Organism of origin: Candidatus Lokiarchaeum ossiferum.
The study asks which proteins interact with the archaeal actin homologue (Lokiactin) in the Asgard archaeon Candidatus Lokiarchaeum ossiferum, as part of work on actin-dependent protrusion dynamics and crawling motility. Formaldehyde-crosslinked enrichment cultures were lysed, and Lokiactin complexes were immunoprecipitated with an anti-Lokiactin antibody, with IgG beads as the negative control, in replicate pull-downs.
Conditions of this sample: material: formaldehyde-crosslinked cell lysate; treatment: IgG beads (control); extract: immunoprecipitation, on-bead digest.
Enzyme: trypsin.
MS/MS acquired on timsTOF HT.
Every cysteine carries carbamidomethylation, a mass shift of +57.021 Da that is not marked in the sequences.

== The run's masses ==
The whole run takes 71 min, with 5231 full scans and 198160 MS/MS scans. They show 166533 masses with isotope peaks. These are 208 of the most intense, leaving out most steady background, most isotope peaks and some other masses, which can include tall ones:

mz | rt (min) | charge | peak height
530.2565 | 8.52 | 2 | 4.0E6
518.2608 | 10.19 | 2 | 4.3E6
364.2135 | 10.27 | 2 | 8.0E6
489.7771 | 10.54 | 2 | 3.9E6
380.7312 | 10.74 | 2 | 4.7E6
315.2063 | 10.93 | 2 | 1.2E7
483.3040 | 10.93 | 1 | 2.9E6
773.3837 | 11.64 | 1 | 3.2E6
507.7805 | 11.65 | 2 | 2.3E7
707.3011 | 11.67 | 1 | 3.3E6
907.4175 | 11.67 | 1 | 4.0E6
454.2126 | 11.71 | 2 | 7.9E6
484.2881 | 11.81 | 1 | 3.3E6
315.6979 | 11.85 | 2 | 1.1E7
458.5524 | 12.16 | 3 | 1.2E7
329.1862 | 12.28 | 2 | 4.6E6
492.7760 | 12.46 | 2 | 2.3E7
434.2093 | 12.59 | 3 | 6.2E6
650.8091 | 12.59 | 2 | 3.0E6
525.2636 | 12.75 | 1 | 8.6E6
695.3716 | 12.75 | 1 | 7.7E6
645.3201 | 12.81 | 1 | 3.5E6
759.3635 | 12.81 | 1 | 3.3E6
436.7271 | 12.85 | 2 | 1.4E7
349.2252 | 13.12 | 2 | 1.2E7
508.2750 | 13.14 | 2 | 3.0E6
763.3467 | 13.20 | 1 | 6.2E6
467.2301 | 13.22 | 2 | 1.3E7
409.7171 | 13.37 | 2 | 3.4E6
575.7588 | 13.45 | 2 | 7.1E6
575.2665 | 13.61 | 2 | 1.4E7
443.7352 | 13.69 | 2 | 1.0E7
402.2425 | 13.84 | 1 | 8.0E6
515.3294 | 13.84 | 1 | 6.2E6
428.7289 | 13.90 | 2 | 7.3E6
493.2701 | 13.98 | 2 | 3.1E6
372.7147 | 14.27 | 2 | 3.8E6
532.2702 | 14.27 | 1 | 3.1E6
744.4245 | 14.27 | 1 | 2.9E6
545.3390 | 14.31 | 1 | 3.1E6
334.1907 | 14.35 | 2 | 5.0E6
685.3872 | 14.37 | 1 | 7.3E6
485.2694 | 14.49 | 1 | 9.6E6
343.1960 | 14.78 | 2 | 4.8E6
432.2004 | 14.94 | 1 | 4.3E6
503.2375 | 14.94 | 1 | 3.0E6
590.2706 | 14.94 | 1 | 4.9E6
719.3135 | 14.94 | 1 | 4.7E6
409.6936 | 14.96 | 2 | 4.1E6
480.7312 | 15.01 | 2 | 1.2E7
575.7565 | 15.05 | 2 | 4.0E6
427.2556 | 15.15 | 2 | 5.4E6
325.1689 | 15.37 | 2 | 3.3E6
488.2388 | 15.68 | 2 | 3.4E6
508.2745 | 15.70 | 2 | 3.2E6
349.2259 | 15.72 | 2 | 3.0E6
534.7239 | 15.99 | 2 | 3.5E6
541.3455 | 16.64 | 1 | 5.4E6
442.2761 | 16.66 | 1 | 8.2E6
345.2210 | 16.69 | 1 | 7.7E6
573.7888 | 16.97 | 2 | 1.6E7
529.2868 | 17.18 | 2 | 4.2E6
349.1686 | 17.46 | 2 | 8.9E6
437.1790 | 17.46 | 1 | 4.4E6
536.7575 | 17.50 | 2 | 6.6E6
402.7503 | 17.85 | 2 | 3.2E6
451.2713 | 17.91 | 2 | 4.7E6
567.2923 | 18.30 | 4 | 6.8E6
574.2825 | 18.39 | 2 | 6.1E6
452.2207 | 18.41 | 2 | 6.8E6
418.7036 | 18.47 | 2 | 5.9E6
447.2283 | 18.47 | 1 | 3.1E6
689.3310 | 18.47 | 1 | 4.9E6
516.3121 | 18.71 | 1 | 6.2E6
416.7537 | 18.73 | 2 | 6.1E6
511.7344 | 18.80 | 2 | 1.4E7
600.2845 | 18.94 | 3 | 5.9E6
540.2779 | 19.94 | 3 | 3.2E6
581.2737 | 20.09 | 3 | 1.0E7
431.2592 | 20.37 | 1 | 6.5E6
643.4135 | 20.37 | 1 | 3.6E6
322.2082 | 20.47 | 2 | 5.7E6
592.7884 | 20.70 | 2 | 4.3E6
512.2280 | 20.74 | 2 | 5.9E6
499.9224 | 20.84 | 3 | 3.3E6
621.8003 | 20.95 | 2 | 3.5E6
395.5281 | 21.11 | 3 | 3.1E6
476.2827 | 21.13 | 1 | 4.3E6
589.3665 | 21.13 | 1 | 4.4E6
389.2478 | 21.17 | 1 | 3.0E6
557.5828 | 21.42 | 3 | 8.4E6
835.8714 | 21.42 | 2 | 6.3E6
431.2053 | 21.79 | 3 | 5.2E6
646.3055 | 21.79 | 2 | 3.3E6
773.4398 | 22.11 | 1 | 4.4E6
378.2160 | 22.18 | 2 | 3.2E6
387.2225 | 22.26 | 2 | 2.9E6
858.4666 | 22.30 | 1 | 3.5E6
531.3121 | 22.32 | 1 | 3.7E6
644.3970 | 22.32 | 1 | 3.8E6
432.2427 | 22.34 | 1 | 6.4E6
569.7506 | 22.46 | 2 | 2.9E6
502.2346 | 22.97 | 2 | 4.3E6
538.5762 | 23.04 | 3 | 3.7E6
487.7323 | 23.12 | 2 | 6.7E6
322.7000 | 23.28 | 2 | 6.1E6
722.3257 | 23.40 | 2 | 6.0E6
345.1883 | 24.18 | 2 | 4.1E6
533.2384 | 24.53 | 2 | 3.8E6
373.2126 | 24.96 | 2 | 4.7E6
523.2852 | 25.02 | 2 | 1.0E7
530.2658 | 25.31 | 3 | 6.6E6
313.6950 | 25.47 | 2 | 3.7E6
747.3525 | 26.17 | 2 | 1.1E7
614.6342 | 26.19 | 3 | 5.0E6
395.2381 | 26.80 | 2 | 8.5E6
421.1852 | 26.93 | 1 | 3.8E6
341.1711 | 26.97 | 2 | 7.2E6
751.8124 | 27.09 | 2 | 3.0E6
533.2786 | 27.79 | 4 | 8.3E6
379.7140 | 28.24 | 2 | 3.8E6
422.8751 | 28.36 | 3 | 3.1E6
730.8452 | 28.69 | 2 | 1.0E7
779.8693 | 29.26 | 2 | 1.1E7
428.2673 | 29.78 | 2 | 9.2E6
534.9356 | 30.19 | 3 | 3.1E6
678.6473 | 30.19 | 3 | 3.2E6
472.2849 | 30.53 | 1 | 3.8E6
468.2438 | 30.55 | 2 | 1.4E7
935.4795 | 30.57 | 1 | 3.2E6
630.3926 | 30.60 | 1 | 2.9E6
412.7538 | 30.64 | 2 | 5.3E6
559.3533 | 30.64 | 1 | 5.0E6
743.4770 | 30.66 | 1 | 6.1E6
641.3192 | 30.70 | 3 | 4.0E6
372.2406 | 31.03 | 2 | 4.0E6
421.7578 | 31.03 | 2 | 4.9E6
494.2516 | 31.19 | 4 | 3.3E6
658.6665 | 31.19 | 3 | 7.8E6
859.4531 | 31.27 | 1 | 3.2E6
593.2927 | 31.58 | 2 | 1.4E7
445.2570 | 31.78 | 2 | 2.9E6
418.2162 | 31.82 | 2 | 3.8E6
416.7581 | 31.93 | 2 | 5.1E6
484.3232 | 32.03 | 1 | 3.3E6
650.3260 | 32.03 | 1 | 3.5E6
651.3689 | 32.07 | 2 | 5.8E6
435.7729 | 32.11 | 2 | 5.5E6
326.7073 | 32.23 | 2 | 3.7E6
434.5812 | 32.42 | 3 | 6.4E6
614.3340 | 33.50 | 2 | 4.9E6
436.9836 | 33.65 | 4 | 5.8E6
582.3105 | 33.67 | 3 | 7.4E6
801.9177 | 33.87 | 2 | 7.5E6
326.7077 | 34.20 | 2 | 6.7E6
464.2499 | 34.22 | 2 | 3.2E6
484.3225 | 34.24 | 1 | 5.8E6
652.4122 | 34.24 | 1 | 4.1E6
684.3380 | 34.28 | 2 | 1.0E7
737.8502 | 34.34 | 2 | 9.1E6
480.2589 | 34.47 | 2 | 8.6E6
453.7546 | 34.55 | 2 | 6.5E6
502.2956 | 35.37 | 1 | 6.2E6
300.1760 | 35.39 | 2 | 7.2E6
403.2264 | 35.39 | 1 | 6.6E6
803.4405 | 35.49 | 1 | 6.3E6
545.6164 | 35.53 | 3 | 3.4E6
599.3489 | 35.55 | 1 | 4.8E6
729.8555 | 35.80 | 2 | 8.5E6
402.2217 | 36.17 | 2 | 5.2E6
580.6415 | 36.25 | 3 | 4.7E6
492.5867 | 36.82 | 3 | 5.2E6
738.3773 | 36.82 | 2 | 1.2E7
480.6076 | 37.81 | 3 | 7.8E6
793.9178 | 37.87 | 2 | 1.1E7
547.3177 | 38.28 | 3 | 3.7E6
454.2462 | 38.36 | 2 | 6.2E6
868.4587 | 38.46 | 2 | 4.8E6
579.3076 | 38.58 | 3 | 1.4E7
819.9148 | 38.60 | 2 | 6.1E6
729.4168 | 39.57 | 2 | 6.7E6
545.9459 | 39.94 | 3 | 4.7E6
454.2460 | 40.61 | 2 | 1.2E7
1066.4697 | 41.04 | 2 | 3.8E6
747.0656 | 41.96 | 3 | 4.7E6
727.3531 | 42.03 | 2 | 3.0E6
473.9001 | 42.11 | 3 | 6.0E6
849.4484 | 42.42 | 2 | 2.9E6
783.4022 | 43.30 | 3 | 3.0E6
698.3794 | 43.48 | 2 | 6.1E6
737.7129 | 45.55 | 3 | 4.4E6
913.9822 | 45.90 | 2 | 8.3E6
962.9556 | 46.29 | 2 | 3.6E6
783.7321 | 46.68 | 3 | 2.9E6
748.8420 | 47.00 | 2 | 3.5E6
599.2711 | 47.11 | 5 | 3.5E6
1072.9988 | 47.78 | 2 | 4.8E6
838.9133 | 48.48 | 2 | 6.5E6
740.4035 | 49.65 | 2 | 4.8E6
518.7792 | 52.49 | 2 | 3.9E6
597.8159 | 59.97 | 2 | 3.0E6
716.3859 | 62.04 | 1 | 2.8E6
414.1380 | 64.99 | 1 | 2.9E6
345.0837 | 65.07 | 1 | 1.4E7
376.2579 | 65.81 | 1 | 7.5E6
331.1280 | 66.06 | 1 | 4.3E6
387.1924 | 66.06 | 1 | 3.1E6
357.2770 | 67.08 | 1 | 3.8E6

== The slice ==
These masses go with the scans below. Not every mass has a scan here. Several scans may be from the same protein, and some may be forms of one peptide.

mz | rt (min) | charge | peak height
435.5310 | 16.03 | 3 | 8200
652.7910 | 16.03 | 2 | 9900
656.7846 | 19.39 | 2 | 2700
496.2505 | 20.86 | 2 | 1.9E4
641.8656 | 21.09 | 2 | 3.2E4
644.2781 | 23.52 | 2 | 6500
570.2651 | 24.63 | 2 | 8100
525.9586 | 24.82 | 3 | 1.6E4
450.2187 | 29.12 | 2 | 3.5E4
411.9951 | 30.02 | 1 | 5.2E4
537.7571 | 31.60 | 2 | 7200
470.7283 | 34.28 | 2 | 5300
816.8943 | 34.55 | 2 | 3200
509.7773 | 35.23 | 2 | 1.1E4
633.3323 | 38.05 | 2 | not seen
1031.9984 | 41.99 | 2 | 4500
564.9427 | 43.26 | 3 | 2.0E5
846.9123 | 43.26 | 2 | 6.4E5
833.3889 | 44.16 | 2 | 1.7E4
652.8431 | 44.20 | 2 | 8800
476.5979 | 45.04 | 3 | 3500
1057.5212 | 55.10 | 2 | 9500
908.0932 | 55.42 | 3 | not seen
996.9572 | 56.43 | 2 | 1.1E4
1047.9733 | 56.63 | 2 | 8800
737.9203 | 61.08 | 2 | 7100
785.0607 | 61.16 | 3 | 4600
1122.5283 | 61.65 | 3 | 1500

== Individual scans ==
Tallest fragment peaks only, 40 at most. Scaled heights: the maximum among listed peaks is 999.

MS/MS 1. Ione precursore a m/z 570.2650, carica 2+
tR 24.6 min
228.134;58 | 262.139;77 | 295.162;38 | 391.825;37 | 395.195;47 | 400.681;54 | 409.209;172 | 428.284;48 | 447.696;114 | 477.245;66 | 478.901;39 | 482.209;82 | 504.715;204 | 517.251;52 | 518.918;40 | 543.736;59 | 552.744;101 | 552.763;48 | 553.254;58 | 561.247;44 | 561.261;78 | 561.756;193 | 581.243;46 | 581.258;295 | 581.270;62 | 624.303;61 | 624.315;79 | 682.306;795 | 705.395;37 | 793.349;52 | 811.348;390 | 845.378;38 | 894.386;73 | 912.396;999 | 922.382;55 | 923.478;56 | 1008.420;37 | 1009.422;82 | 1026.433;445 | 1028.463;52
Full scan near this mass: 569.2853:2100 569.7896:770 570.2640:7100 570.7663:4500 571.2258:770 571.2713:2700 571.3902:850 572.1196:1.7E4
Best candidate: LNTETGDFDK
Certainty: very strong
Ion assignments: 228.134: b2; 262.139: y2; 409.209: y3; 447.696: y8-H2O++; 504.715: y9-H2O++; 561.261: precursor-H2O++; 561.756: precursor-NH3++; 581.258: y5; 682.306: y6; 811.348: y7; 894.386: y8-H2O; 912.396: y8; 1008.420: y9-H2O; 1026.433: y9

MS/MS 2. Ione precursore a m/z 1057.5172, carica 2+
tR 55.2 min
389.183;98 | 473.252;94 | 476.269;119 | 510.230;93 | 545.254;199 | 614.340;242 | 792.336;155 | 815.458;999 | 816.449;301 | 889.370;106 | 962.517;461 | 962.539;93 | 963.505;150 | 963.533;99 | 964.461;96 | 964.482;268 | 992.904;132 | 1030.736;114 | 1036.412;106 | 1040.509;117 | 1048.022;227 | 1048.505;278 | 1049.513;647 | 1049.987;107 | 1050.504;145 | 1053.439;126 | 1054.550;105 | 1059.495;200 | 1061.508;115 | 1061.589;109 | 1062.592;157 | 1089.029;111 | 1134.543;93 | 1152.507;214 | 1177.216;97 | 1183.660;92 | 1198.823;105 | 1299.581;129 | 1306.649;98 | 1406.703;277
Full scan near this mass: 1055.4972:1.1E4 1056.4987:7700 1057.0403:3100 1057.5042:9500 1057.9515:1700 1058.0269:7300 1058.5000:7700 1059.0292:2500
Best candidate: QITDSYTDEVFPEIDTLK
Certainty: strong
Ion assignments: 476.269: y4; 545.254: b5; 792.336: b7-NH3; 815.458: y7; 962.517: y8; 1036.412: b9-NH3; 1048.505: precursor-H2O++; 1053.439: b9; 1061.589: y9; 1152.507: b10; 1299.581: b11; 1406.703: y12

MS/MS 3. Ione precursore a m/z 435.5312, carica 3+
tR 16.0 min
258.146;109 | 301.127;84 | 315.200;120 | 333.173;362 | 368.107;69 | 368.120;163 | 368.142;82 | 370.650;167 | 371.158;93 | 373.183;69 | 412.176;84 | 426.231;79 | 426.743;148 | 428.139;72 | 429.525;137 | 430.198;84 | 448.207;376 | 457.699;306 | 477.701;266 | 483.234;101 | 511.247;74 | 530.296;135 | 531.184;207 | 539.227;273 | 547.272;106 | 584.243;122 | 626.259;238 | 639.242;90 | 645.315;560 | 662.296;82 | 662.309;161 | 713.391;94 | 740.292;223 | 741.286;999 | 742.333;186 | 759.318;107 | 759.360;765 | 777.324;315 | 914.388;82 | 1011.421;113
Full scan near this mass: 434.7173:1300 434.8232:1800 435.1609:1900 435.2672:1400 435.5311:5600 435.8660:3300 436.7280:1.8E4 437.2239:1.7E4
Best candidate: QVYHDDVDGEK
Certainty: very strong
Ion assignments: 258.146: y2-H2O; 301.127: internal YH; 333.173: y3; 368.120: internal HDD; 370.650: b6-H2O++; 373.183: b3-H2O; 429.525: precursor-H2O+++; 430.198: y4-H2O; 448.207: y4; 457.699: y8++; 477.701: b8-H2O++; 531.184: internal YHDD; 539.227: y9++; 547.272: y5; 626.259: b5-NH3; 662.296: y6; 740.292: b6-H2O; 741.286: b6-NH3; 759.318: y7-H2O; 777.324: y7; 914.388: y8; 1011.421: b9-H2O

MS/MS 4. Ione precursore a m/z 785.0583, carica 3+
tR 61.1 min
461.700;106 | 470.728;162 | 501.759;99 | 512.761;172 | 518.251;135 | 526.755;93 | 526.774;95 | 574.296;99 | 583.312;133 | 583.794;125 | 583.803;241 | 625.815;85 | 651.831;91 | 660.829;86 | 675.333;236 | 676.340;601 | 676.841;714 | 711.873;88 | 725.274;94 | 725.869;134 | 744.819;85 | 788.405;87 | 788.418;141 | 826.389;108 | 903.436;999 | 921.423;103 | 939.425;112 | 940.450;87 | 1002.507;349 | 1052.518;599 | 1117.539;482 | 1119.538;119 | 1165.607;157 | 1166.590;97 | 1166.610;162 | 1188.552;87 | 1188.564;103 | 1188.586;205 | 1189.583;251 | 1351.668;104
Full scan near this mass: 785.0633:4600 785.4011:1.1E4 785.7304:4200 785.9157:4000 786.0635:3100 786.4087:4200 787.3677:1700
Best candidate: TIWDHATNLLADVDLDQDGLK
Certainty: strong
Ion assignments: 461.700: b8-NH3++; 501.759: y9++; 518.251: b9-NH3++; 526.755: b9++; 574.296: b10-H2O++; 583.312: b10++; 675.333: y6; 676.340: b12++; 676.841: b12++ iso1; 725.869: b13++; 788.418: y7; 903.436: y8; 921.423: b8-H2O; 939.425: b8; 1002.507: y9; 1052.518: b9; 1117.539: y10; 1165.607: b10; 1166.610: b10 iso1; 1188.564: y11; 1351.668: b12

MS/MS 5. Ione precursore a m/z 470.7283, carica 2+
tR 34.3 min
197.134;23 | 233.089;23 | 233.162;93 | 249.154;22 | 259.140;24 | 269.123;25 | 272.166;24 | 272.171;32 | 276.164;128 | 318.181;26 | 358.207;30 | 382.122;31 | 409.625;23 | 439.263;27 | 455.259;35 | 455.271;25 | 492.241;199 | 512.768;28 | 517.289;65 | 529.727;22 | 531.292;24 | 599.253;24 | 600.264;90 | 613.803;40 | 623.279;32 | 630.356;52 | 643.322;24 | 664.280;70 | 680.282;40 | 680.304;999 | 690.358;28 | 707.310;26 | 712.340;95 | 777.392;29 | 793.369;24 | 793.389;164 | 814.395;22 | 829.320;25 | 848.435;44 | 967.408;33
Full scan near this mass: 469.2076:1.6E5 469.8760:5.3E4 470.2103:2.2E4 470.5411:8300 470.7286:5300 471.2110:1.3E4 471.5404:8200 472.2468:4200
Best candidate: FLGMTDTR
Certainty: very strong
Ion assignments: 233.162: a2; 259.140: y2-NH3; 276.164: y2; 318.181: b3; 492.241: y4; 623.279: y5; 680.304: y6; 793.389: y7

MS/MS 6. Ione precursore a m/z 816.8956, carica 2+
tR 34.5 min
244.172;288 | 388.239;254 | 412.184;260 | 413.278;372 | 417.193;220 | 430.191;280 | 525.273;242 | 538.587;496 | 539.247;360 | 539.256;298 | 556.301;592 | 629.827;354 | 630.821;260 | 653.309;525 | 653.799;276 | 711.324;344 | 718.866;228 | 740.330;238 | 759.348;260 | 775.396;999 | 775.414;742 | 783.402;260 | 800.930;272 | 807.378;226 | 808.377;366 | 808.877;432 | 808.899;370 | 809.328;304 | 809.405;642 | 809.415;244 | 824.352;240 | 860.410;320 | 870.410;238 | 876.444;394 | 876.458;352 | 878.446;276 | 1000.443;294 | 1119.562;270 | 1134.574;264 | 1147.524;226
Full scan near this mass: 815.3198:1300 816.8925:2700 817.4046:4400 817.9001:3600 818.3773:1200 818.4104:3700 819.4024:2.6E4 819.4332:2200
Best candidate: VLDLDVGDTDSDGRR
Certainty: weak
Ion assignments: 388.239: y3; 539.247: y10++; 556.301: b5; 653.309: y12++; 808.377: precursor-NH3++; 808.877: precursor-NH3++ iso1; 809.405: b8-H2O

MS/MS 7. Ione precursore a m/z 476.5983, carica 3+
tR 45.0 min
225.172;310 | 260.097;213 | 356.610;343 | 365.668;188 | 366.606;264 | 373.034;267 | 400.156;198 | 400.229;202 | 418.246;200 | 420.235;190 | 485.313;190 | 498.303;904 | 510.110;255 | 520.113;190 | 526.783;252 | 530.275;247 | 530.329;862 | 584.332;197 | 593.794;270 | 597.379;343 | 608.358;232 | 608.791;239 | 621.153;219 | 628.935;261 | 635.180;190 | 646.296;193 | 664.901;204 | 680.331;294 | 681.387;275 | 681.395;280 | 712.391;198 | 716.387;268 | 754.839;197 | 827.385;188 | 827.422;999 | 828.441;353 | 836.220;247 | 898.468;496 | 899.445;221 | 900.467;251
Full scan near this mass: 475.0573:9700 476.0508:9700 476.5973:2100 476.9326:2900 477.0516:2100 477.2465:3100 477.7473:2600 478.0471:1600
Best candidate: LRIDVDDALIER
Certainty: strong
Ion assignments: 498.303: b4; 530.329: y4; 584.332: y5-NH3; 597.379: b5; 712.391: b6; 716.387: y6; 827.422: b7; 898.468: b8

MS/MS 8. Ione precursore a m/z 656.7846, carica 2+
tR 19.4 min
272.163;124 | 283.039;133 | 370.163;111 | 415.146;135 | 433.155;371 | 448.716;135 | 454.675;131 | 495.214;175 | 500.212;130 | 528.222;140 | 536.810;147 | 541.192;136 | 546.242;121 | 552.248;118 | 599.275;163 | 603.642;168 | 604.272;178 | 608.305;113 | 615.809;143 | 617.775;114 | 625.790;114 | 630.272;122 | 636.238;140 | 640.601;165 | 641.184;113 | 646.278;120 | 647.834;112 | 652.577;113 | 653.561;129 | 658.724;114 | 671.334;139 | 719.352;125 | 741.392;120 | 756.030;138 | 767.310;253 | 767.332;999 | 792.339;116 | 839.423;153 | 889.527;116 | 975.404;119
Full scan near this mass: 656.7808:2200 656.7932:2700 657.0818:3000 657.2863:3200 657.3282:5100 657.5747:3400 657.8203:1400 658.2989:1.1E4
Best candidate: SEDTIYDNNNK
Certainty: strong
Ion assignments: 415.146: b4-H2O; 433.155: b4; 528.222: b5-H2O; 546.242: b5; 604.272: y5; 767.332: y6

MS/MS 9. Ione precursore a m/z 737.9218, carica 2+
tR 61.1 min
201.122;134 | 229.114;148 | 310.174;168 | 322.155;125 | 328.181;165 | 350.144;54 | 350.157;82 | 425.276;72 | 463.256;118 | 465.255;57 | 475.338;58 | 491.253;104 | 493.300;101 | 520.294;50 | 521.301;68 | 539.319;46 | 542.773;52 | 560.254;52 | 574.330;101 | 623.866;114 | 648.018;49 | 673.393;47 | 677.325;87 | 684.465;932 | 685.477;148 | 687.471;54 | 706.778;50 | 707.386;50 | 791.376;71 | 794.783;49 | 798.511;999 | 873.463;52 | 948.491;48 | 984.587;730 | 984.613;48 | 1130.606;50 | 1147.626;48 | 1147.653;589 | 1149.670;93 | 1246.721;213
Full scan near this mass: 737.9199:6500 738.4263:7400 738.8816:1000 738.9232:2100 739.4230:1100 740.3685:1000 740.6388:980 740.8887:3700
Best candidate: EVVYWNPITIIK
Certainty: very strong
Ion assignments: 201.122: a2; 229.114: b2; 310.174: b3-H2O; 328.181: b3; 425.276: internal PITI; 463.256: a4; 491.253: b4; 574.330: y9++; 623.866: y10++; 673.393: y11++; 677.325: b5; 684.465: y6; 791.376: b6; 798.511: y7; 984.587: y8; 1130.606: y9-NH3; 1147.653: y9; 1246.721: y10

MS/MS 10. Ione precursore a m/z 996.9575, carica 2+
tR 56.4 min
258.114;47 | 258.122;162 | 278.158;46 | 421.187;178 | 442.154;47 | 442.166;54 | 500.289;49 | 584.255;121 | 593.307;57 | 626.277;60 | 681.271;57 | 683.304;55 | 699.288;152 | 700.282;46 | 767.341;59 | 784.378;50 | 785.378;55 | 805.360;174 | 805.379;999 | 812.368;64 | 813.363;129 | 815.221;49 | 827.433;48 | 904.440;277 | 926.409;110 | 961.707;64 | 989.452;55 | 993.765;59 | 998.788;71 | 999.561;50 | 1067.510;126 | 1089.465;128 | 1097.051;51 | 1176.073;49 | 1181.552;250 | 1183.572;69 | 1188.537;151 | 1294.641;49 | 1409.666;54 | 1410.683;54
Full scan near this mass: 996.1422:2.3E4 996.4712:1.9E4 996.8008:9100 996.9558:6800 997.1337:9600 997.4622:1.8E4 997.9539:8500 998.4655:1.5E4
Best candidate: AWYYDINYVPDSDLMK
Certainty: very strong
Ion assignments: 258.122: b2; 278.158: y2; 421.187: b3; 584.255: b4; 593.307: y5; 681.271: b5-H2O; 699.288: b5; 805.379: y7; 812.368: b6; 904.440: y8; 926.409: b7; 1067.510: y9; 1089.465: b8; 1181.552: y10; 1188.537: b9; 1294.641: y11; 1409.666: y12

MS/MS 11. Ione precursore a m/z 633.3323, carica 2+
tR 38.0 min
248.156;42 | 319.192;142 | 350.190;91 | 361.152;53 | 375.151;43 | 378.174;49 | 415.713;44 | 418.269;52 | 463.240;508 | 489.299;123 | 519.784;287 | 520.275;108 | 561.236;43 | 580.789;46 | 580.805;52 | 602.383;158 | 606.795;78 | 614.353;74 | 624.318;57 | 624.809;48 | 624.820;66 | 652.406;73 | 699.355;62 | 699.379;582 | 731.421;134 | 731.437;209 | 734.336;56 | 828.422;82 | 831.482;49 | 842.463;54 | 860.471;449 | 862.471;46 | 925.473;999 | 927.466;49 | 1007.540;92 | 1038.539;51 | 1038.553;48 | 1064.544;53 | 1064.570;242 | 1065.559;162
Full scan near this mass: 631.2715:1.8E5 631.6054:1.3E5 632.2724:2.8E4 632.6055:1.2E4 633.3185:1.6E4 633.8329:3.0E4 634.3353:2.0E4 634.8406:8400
Best candidate: SNGFEEIAVATK
Certainty: strong
Ion assignments: 248.156: y2; 319.192: y3; 418.269: y4; 489.299: y5; 580.805: y11-H2O++; 602.383: y6; 624.318: precursor-H2O++; 624.809: precursor-NH3++; 624.820: precursor-H2O++ iso1; 731.437: y7; 842.463: y8-H2O; 860.471: y8; 1007.540: y9; 1064.570: y10

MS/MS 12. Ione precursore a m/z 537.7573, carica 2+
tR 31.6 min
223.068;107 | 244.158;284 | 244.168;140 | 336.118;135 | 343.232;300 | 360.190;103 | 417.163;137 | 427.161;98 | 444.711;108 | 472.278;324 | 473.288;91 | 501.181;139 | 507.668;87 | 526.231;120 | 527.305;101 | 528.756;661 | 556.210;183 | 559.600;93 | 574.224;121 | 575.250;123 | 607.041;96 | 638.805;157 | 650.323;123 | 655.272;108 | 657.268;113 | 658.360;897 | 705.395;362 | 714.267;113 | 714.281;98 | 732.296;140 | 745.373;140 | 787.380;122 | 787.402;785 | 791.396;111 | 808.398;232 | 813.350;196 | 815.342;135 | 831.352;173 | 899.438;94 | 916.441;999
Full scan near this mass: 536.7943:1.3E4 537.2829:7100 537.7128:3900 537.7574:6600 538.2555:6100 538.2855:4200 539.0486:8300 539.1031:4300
Best candidate: GTEEWEVPK
Certainty: very strong
Ion assignments: 244.168: y2; 343.232: y3; 417.163: b4; 472.278: y4; 528.756: precursor-H2O++; 658.360: y5; 714.267: b6-H2O; 732.296: b6; 787.402: y6; 813.350: b7-H2O; 831.352: b7; 916.441: y7

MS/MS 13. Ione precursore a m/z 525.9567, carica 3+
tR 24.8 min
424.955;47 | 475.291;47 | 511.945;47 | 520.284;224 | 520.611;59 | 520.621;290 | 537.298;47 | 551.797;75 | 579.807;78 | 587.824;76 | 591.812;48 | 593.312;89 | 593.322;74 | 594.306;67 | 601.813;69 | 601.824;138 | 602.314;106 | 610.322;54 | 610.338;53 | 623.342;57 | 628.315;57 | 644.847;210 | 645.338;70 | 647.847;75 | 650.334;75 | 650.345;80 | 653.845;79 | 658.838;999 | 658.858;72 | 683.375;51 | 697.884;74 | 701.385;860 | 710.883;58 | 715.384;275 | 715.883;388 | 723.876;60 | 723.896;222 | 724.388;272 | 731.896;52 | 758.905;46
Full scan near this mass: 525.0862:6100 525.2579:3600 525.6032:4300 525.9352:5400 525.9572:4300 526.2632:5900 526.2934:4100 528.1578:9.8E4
Best candidate: RIFSNTRPETNLK
Certainty: very strong
Ion assignments: 475.291: y4; 520.284: precursor-NH3+++; 520.621: precursor-NH3+++ iso1; 593.312: b10-NH3++; 601.813: b10++; 644.847: y11-H2O++; 645.338: y11-NH3++; 650.334: b11-NH3++; 653.845: y11++; 658.838: b11++; 683.375: y6-H2O; 701.385: y6; 715.384: b12++; 715.883: b12++ iso1

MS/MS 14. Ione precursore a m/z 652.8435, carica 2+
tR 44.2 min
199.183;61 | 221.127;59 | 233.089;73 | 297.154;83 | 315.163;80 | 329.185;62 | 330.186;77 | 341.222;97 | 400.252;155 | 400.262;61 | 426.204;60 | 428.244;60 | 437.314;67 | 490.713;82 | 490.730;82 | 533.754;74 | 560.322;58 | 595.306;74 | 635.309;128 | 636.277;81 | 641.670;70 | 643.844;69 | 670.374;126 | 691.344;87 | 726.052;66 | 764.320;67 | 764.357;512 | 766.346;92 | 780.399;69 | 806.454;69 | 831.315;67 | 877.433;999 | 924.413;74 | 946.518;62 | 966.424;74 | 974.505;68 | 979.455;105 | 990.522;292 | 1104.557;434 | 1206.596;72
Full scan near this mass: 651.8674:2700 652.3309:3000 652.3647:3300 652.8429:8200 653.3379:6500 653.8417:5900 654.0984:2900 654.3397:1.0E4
Best candidate: VTNLLEEEMVK
Certainty: very strong
Ion assignments: 297.154: b3-H2O; 315.163: b3; 400.252: a4; 428.244: b4; 635.309: y5; 643.844: precursor-H2O++; 670.374: b6; 764.357: y6; 877.433: y7; 990.522: y8; 1104.557: y9

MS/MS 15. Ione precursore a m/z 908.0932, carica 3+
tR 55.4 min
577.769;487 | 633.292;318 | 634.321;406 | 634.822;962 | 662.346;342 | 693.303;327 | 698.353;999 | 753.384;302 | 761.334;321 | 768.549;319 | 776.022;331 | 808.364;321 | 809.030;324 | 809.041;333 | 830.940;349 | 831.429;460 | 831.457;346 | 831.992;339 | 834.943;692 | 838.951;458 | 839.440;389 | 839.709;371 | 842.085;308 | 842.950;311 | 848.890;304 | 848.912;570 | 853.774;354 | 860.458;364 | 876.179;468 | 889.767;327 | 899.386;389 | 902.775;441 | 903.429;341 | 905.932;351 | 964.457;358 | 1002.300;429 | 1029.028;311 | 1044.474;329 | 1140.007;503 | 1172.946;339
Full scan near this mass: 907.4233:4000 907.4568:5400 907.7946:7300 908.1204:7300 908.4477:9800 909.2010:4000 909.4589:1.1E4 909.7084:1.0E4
Best candidate: no reliable match

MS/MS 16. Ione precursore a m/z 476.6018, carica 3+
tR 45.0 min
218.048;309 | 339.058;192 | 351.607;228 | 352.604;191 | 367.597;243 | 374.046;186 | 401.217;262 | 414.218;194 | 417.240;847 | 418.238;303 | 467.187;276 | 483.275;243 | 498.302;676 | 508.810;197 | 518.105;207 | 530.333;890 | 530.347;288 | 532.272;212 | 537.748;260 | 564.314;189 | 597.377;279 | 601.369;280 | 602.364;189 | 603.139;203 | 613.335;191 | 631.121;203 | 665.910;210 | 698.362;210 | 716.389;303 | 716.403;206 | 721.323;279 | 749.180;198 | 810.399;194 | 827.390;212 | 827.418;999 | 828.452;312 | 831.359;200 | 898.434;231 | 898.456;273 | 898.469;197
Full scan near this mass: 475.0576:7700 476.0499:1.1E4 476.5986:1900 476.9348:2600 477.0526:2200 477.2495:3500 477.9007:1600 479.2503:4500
The same precursor as scan 7 and at about the same time. The peaks in common include that scan's b4, b5, b7, b8, y4 and y6.
Best candidate: LRIDVDDALIER
Certainty: very strong
Ion assignments: 414.218: b7++; 417.240: y3; 498.302: b4; 530.333: y4; 597.377: b5; 601.369: y5; 716.389: y6; 810.399: b7-NH3; 827.418: b7; 898.469: b8

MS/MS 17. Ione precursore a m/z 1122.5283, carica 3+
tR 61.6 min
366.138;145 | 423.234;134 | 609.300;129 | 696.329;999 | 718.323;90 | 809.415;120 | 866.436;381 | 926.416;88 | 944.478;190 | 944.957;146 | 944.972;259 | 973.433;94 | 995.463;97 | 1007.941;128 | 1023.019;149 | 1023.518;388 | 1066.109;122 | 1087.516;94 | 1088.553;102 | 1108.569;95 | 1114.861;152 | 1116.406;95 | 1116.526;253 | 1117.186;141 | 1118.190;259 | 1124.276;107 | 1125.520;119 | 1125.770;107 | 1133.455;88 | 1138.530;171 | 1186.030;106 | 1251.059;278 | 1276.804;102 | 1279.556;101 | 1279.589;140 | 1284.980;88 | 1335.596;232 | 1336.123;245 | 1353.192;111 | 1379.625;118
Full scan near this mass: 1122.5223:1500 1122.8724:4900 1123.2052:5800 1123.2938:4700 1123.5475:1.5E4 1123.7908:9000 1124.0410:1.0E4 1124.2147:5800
Best candidate: TFDLTHEESTTESPYLYQDLEGISGEFTR
Certainty: strong
Ion assignments: 423.234: y3; 609.300: y5; 696.329: y6; 809.415: y7; 866.436: y8; 926.416: b16++; 944.478: y16++; 944.972: y16++ iso1; 973.433: b8; 995.463: y9; 1007.941: b17++; 1108.569: y10; 1116.526: precursor-H2O+++; 1186.030: b20++; 1335.596: b23++

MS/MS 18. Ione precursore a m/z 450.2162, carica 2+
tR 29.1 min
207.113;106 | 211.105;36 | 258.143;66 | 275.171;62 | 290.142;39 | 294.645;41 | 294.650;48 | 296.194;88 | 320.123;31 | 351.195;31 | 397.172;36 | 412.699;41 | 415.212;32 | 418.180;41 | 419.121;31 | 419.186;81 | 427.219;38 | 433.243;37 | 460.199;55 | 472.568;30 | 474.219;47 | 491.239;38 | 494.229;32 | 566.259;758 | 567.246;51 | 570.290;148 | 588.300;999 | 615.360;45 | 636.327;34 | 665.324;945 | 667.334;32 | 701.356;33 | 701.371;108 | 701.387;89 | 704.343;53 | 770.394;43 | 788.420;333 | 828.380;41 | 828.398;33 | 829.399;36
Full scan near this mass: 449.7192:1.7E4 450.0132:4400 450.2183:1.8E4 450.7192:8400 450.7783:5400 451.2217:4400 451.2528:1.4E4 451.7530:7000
Best candidate: AYVFEDR
Certainty: very strong
Ion assignments: 207.113: a2; 290.142: y2; 419.186: y3; 566.259: y4; 665.324: y5; 828.380: y6

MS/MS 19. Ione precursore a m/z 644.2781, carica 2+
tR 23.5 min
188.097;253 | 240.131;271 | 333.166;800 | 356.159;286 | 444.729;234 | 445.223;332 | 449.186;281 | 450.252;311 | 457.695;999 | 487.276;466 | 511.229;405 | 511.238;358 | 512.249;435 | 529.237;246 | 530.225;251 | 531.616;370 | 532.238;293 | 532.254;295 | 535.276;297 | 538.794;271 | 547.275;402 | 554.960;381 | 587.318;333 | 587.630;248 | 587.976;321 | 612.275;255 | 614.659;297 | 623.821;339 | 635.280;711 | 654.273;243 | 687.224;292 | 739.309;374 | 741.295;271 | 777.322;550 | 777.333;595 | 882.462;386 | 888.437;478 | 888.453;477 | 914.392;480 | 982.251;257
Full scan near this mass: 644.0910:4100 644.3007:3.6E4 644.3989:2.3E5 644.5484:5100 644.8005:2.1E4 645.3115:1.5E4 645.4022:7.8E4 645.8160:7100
Against scan 3, the neutral mass is about 17.03 Da lighter. Recurring here: scan 3's y5, y7, y8 and y8++.
Best candidate: [-17.0265]-QVYHDDVDGEK
Certainty: strong
Ion assignments: 356.159: b3-H2O; 449.186: y8-NH3++; 457.695: y8++; 511.229: b4; 530.225: y9-H2O++; 547.275: y5; 635.280: precursor-H2O++; 741.295: b6; 777.322: y7; 914.392: y8

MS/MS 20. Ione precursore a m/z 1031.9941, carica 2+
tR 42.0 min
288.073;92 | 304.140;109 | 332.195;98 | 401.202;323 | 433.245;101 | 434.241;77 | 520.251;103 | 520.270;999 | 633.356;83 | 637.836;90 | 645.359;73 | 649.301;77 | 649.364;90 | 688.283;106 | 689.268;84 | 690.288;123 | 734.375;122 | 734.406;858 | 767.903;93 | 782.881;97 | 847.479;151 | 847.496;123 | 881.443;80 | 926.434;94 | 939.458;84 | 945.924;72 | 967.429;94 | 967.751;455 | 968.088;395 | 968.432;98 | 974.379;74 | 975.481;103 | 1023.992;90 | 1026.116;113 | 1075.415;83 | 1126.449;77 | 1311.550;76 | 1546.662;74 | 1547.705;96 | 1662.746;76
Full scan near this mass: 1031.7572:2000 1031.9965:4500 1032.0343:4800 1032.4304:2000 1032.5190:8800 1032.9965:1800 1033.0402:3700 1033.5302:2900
Best candidate: SVDVDGDGNDEIITISTQGK
Certainty: very strong
Ion assignments: 332.195: y3; 401.202: b4; 433.245: y4; 520.270: y5; 633.356: y6; 688.283: b7; 734.406: y7; 847.496: y8; 881.443: y17++; 974.379: b10; 1311.550: b13-H2O

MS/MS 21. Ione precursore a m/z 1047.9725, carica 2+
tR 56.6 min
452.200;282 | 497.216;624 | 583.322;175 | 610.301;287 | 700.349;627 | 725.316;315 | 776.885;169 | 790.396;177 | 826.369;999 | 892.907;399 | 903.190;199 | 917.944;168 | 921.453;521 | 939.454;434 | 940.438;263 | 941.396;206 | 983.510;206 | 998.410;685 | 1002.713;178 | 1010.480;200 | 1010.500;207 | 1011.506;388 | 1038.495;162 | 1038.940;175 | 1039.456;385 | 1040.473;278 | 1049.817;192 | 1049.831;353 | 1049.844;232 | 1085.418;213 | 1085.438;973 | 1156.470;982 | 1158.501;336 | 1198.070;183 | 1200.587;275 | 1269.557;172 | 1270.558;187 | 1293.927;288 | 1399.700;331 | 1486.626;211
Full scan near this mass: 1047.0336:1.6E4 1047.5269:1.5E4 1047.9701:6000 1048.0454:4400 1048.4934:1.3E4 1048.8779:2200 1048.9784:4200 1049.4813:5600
Best candidate: YFWIDTLASGDTDQDGYK
Certainty: very strong
Ion assignments: 497.216: b3; 610.301: b4; 725.316: b5; 826.369: b6; 892.907: y16++; 921.453: b7-H2O; 939.454: b7; 941.396: y8; 998.410: y9; 1010.500: b8; 1039.456: precursor-NH3++; 1085.438: y10; 1156.470: y11; 1269.557: b11; 1270.558: b11 iso1

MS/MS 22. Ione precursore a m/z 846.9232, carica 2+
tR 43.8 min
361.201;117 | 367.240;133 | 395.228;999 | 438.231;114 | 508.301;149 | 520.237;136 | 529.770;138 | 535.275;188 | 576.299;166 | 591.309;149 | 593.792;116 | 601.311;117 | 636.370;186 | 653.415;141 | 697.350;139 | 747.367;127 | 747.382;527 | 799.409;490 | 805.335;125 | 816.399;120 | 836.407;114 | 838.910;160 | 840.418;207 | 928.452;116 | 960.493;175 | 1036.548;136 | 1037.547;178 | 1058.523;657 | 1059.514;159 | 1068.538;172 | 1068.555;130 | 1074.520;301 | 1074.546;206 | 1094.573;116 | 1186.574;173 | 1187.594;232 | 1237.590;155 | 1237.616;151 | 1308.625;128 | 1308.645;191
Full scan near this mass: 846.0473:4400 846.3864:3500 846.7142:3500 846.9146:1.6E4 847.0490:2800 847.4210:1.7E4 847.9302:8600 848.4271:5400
Best candidate: EGVVAYNNVGTEVWR
Certainty: strong
Ion assignments: 361.201: y2; 438.231: b5-H2O; 747.382: y6; 928.452: b9-H2O; 960.493: y8; 1074.520: y9; 1237.590: y10; 1308.625: y11

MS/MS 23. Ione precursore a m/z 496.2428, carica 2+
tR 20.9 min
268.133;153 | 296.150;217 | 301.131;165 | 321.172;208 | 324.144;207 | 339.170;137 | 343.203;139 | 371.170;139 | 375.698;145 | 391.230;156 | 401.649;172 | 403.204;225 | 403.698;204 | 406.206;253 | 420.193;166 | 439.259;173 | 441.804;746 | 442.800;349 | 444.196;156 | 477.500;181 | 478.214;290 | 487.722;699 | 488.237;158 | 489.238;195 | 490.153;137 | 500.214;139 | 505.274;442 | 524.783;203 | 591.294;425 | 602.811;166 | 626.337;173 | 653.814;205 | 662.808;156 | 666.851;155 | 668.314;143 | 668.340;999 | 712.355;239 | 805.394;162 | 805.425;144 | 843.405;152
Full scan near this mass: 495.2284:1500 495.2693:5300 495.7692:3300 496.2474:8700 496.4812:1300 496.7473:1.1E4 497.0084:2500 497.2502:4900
Best candidate: WHYVGSSR
Certainty: very strong
Ion assignments: 296.150: a2; 324.144: b2; 403.204: y7++; 406.206: y4; 487.722: precursor-NH3++; 488.237: y5-NH3; 505.274: y5; 668.340: y6; 805.394: y7

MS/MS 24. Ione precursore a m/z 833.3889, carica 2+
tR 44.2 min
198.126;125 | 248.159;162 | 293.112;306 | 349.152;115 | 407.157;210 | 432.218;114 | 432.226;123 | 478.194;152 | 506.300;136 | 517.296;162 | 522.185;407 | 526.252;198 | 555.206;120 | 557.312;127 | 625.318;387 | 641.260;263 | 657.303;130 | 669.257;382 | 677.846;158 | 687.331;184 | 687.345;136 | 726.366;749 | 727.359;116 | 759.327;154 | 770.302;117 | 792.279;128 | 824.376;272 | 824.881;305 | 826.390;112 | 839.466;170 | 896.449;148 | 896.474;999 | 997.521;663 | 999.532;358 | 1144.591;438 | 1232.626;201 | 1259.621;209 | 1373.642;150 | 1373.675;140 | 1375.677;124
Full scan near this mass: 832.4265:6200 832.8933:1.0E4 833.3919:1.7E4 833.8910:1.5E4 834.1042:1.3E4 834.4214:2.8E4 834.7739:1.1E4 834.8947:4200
Best candidate: YENDFTGLTVYDTK
Certainty: very strong
Ion assignments: 248.159: y2; 293.112: b2; 407.157: b3; 478.194: internal NDFT; 522.185: b4; 526.252: y4; 625.318: y5; 641.260: a5; 669.257: b5; 687.331: y12++; 726.366: y6; 770.302: b6; 824.376: precursor-H2O++; 824.881: precursor-NH3++; 839.466: y7; 896.474: y8; 997.521: y9; 1144.591: y10; 1259.621: y11; 1373.675: y12

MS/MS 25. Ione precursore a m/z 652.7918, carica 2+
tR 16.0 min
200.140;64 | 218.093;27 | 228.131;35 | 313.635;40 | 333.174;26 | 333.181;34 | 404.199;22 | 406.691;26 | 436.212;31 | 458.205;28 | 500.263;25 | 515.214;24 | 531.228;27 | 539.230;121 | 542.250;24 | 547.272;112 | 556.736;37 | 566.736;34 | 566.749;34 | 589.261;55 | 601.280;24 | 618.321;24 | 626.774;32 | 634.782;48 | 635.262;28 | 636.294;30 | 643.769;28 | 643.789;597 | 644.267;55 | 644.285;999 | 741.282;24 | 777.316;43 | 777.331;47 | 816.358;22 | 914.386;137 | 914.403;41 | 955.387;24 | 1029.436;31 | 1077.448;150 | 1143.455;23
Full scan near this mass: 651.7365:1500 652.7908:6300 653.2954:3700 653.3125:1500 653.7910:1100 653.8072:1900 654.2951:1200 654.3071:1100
Same neutral mass as scan 3, in a different charge state and at about the same time. Recurring here: that scan's y3, y5, y7, y8 and y9++.
Best candidate: QVYHDDVDGEK
Certainty: very strong
Ion assignments: 200.140: a2; 228.131: b2; 313.635: b5-NH3++; 333.174: y3; 515.214: b9++; 539.230: y9++; 547.272: y5; 643.789: precursor-H2O++; 644.285: precursor-NH3++; 741.282: b6-NH3; 777.331: y7; 914.386: y8; 955.387: b8-NH3; 1029.436: b9; 1077.448: y9

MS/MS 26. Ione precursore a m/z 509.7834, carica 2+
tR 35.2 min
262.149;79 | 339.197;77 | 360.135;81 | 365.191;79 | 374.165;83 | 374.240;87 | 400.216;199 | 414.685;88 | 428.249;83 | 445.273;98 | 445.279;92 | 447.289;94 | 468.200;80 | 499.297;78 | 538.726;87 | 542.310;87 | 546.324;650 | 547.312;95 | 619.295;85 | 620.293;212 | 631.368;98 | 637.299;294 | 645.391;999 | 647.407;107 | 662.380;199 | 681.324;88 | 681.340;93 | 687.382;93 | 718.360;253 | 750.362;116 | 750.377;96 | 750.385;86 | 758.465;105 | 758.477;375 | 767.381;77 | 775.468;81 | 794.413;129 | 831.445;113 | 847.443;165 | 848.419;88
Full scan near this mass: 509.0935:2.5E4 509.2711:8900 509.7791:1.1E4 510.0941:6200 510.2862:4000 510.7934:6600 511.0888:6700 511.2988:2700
Best candidate: EMIVTANLK
Certainty: very strong
Ion assignments: 374.240: y3; 400.216: internal TANL; 428.249: y4-NH3; 445.279: y4; 546.324: y5; 645.391: y6; 758.477: y7

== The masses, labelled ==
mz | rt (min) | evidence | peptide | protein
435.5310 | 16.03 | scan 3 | QVYHDDVDGEK | VCBS repeat-containing protein (A0ABY6HWT4)
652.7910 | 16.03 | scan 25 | QVYHDDVDGEK | VCBS repeat-containing protein (A0ABY6HWT4)
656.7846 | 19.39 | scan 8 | SEDTIYDNNNK | VCBS repeat-containing protein (A0ABY6HWT4)
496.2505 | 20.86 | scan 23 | WHYVGSSR | VCBS repeat-containing protein (A0ABY6HWT4)
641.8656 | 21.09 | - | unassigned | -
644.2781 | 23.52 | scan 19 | [-17.0265]-QVYHDDVDGEK | VCBS repeat-containing protein (A0ABY6HWT4)
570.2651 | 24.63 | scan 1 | LNTETGDFDK | VCBS repeat-containing protein (A0ABY6HWT4)
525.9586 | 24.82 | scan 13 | RIFSNTRPETNLK | VCBS repeat-containing protein (A0ABY6HWT4)
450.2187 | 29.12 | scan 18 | AYVFEDR | VCBS repeat-containing protein (A0ABY6HWT4)
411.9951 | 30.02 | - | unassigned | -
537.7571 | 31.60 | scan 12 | GTEEWEVPK | VCBS repeat-containing protein (A0ABY6HWT4)
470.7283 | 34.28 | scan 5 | FLGMTDTR | VCBS repeat-containing protein (A0ABY6HWT4)
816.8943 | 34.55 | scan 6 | VLDLDVGDTDSDGRR (uncertain) | VCBS repeat-containing protein (A0ABY6HWT4), if the peptide is right
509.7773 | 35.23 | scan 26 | EMIVTANLK | VCBS repeat-containing protein (A0ABY6HWT4)
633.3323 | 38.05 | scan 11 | SNGFEEIAVATK | VCBS repeat-containing protein (A0ABY6HWT4)
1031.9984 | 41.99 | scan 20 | SVDVDGDGNDEIITISTQGK | VCBS repeat-containing protein (A0ABY6HWT4)
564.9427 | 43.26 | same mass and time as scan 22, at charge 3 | EGVVAYNNVGTEVWR | VCBS repeat-containing protein (A0ABY6HWT4)
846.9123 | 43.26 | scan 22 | EGVVAYNNVGTEVWR | VCBS repeat-containing protein (A0ABY6HWT4)
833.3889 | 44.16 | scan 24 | YENDFTGLTVYDTK | VCBS repeat-containing protein (A0ABY6HWT4)
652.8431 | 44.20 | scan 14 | VTNLLEEEMVK | VCBS repeat-containing protein (A0ABY6HWT4)
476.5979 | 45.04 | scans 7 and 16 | LRIDVDDALIER | VCBS repeat-containing protein (A0ABY6HWT4)
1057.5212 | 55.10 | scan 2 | QITDSYTDEVFPEIDTLK | VCBS repeat-containing protein (A0ABY6HWT4)
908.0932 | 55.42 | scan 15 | unassigned | -
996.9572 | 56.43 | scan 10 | AWYYDINYVPDSDLMK | VCBS repeat-containing protein (A0ABY6HWT4)
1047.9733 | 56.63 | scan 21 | YFWIDTLASGDTDQDGYK | VCBS repeat-containing protein (A0ABY6HWT4)
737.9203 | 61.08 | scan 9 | EVVYWNPITIIK | VCBS repeat-containing protein (A0ABY6HWT4)
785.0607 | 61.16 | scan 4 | TIWDHATNLLADVDLDQDGLK | VCBS repeat-containing protein (A0ABY6HWT4)
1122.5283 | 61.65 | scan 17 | TFDLTHEESTTESPYLYQDLEGISGEFTR | VCBS repeat-containing protein (A0ABY6HWT4)

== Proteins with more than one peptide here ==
- Scans 1, 2, 3, 4, 5, 7, 8, 9, 10, 11, 12, 13, 14, 16, 17, 18, 19, 20, 21, 22, 23, 24, 25 and 26: 21 peptides of VCBS repeat-containing protein (NEF87_004126, A0ABY6HWT4). These scans cover residues 58-68, 128-137, 253-263, 521-532, 907-927, 1062-1127, 1228-1245, 1283-1294, 1396-1404, 1580-1597, 1770-1795, 1820-1855, 2355-2365, 2479-2493 and 2540-2547 of its 2629 residues. Scan 6 may belong here too.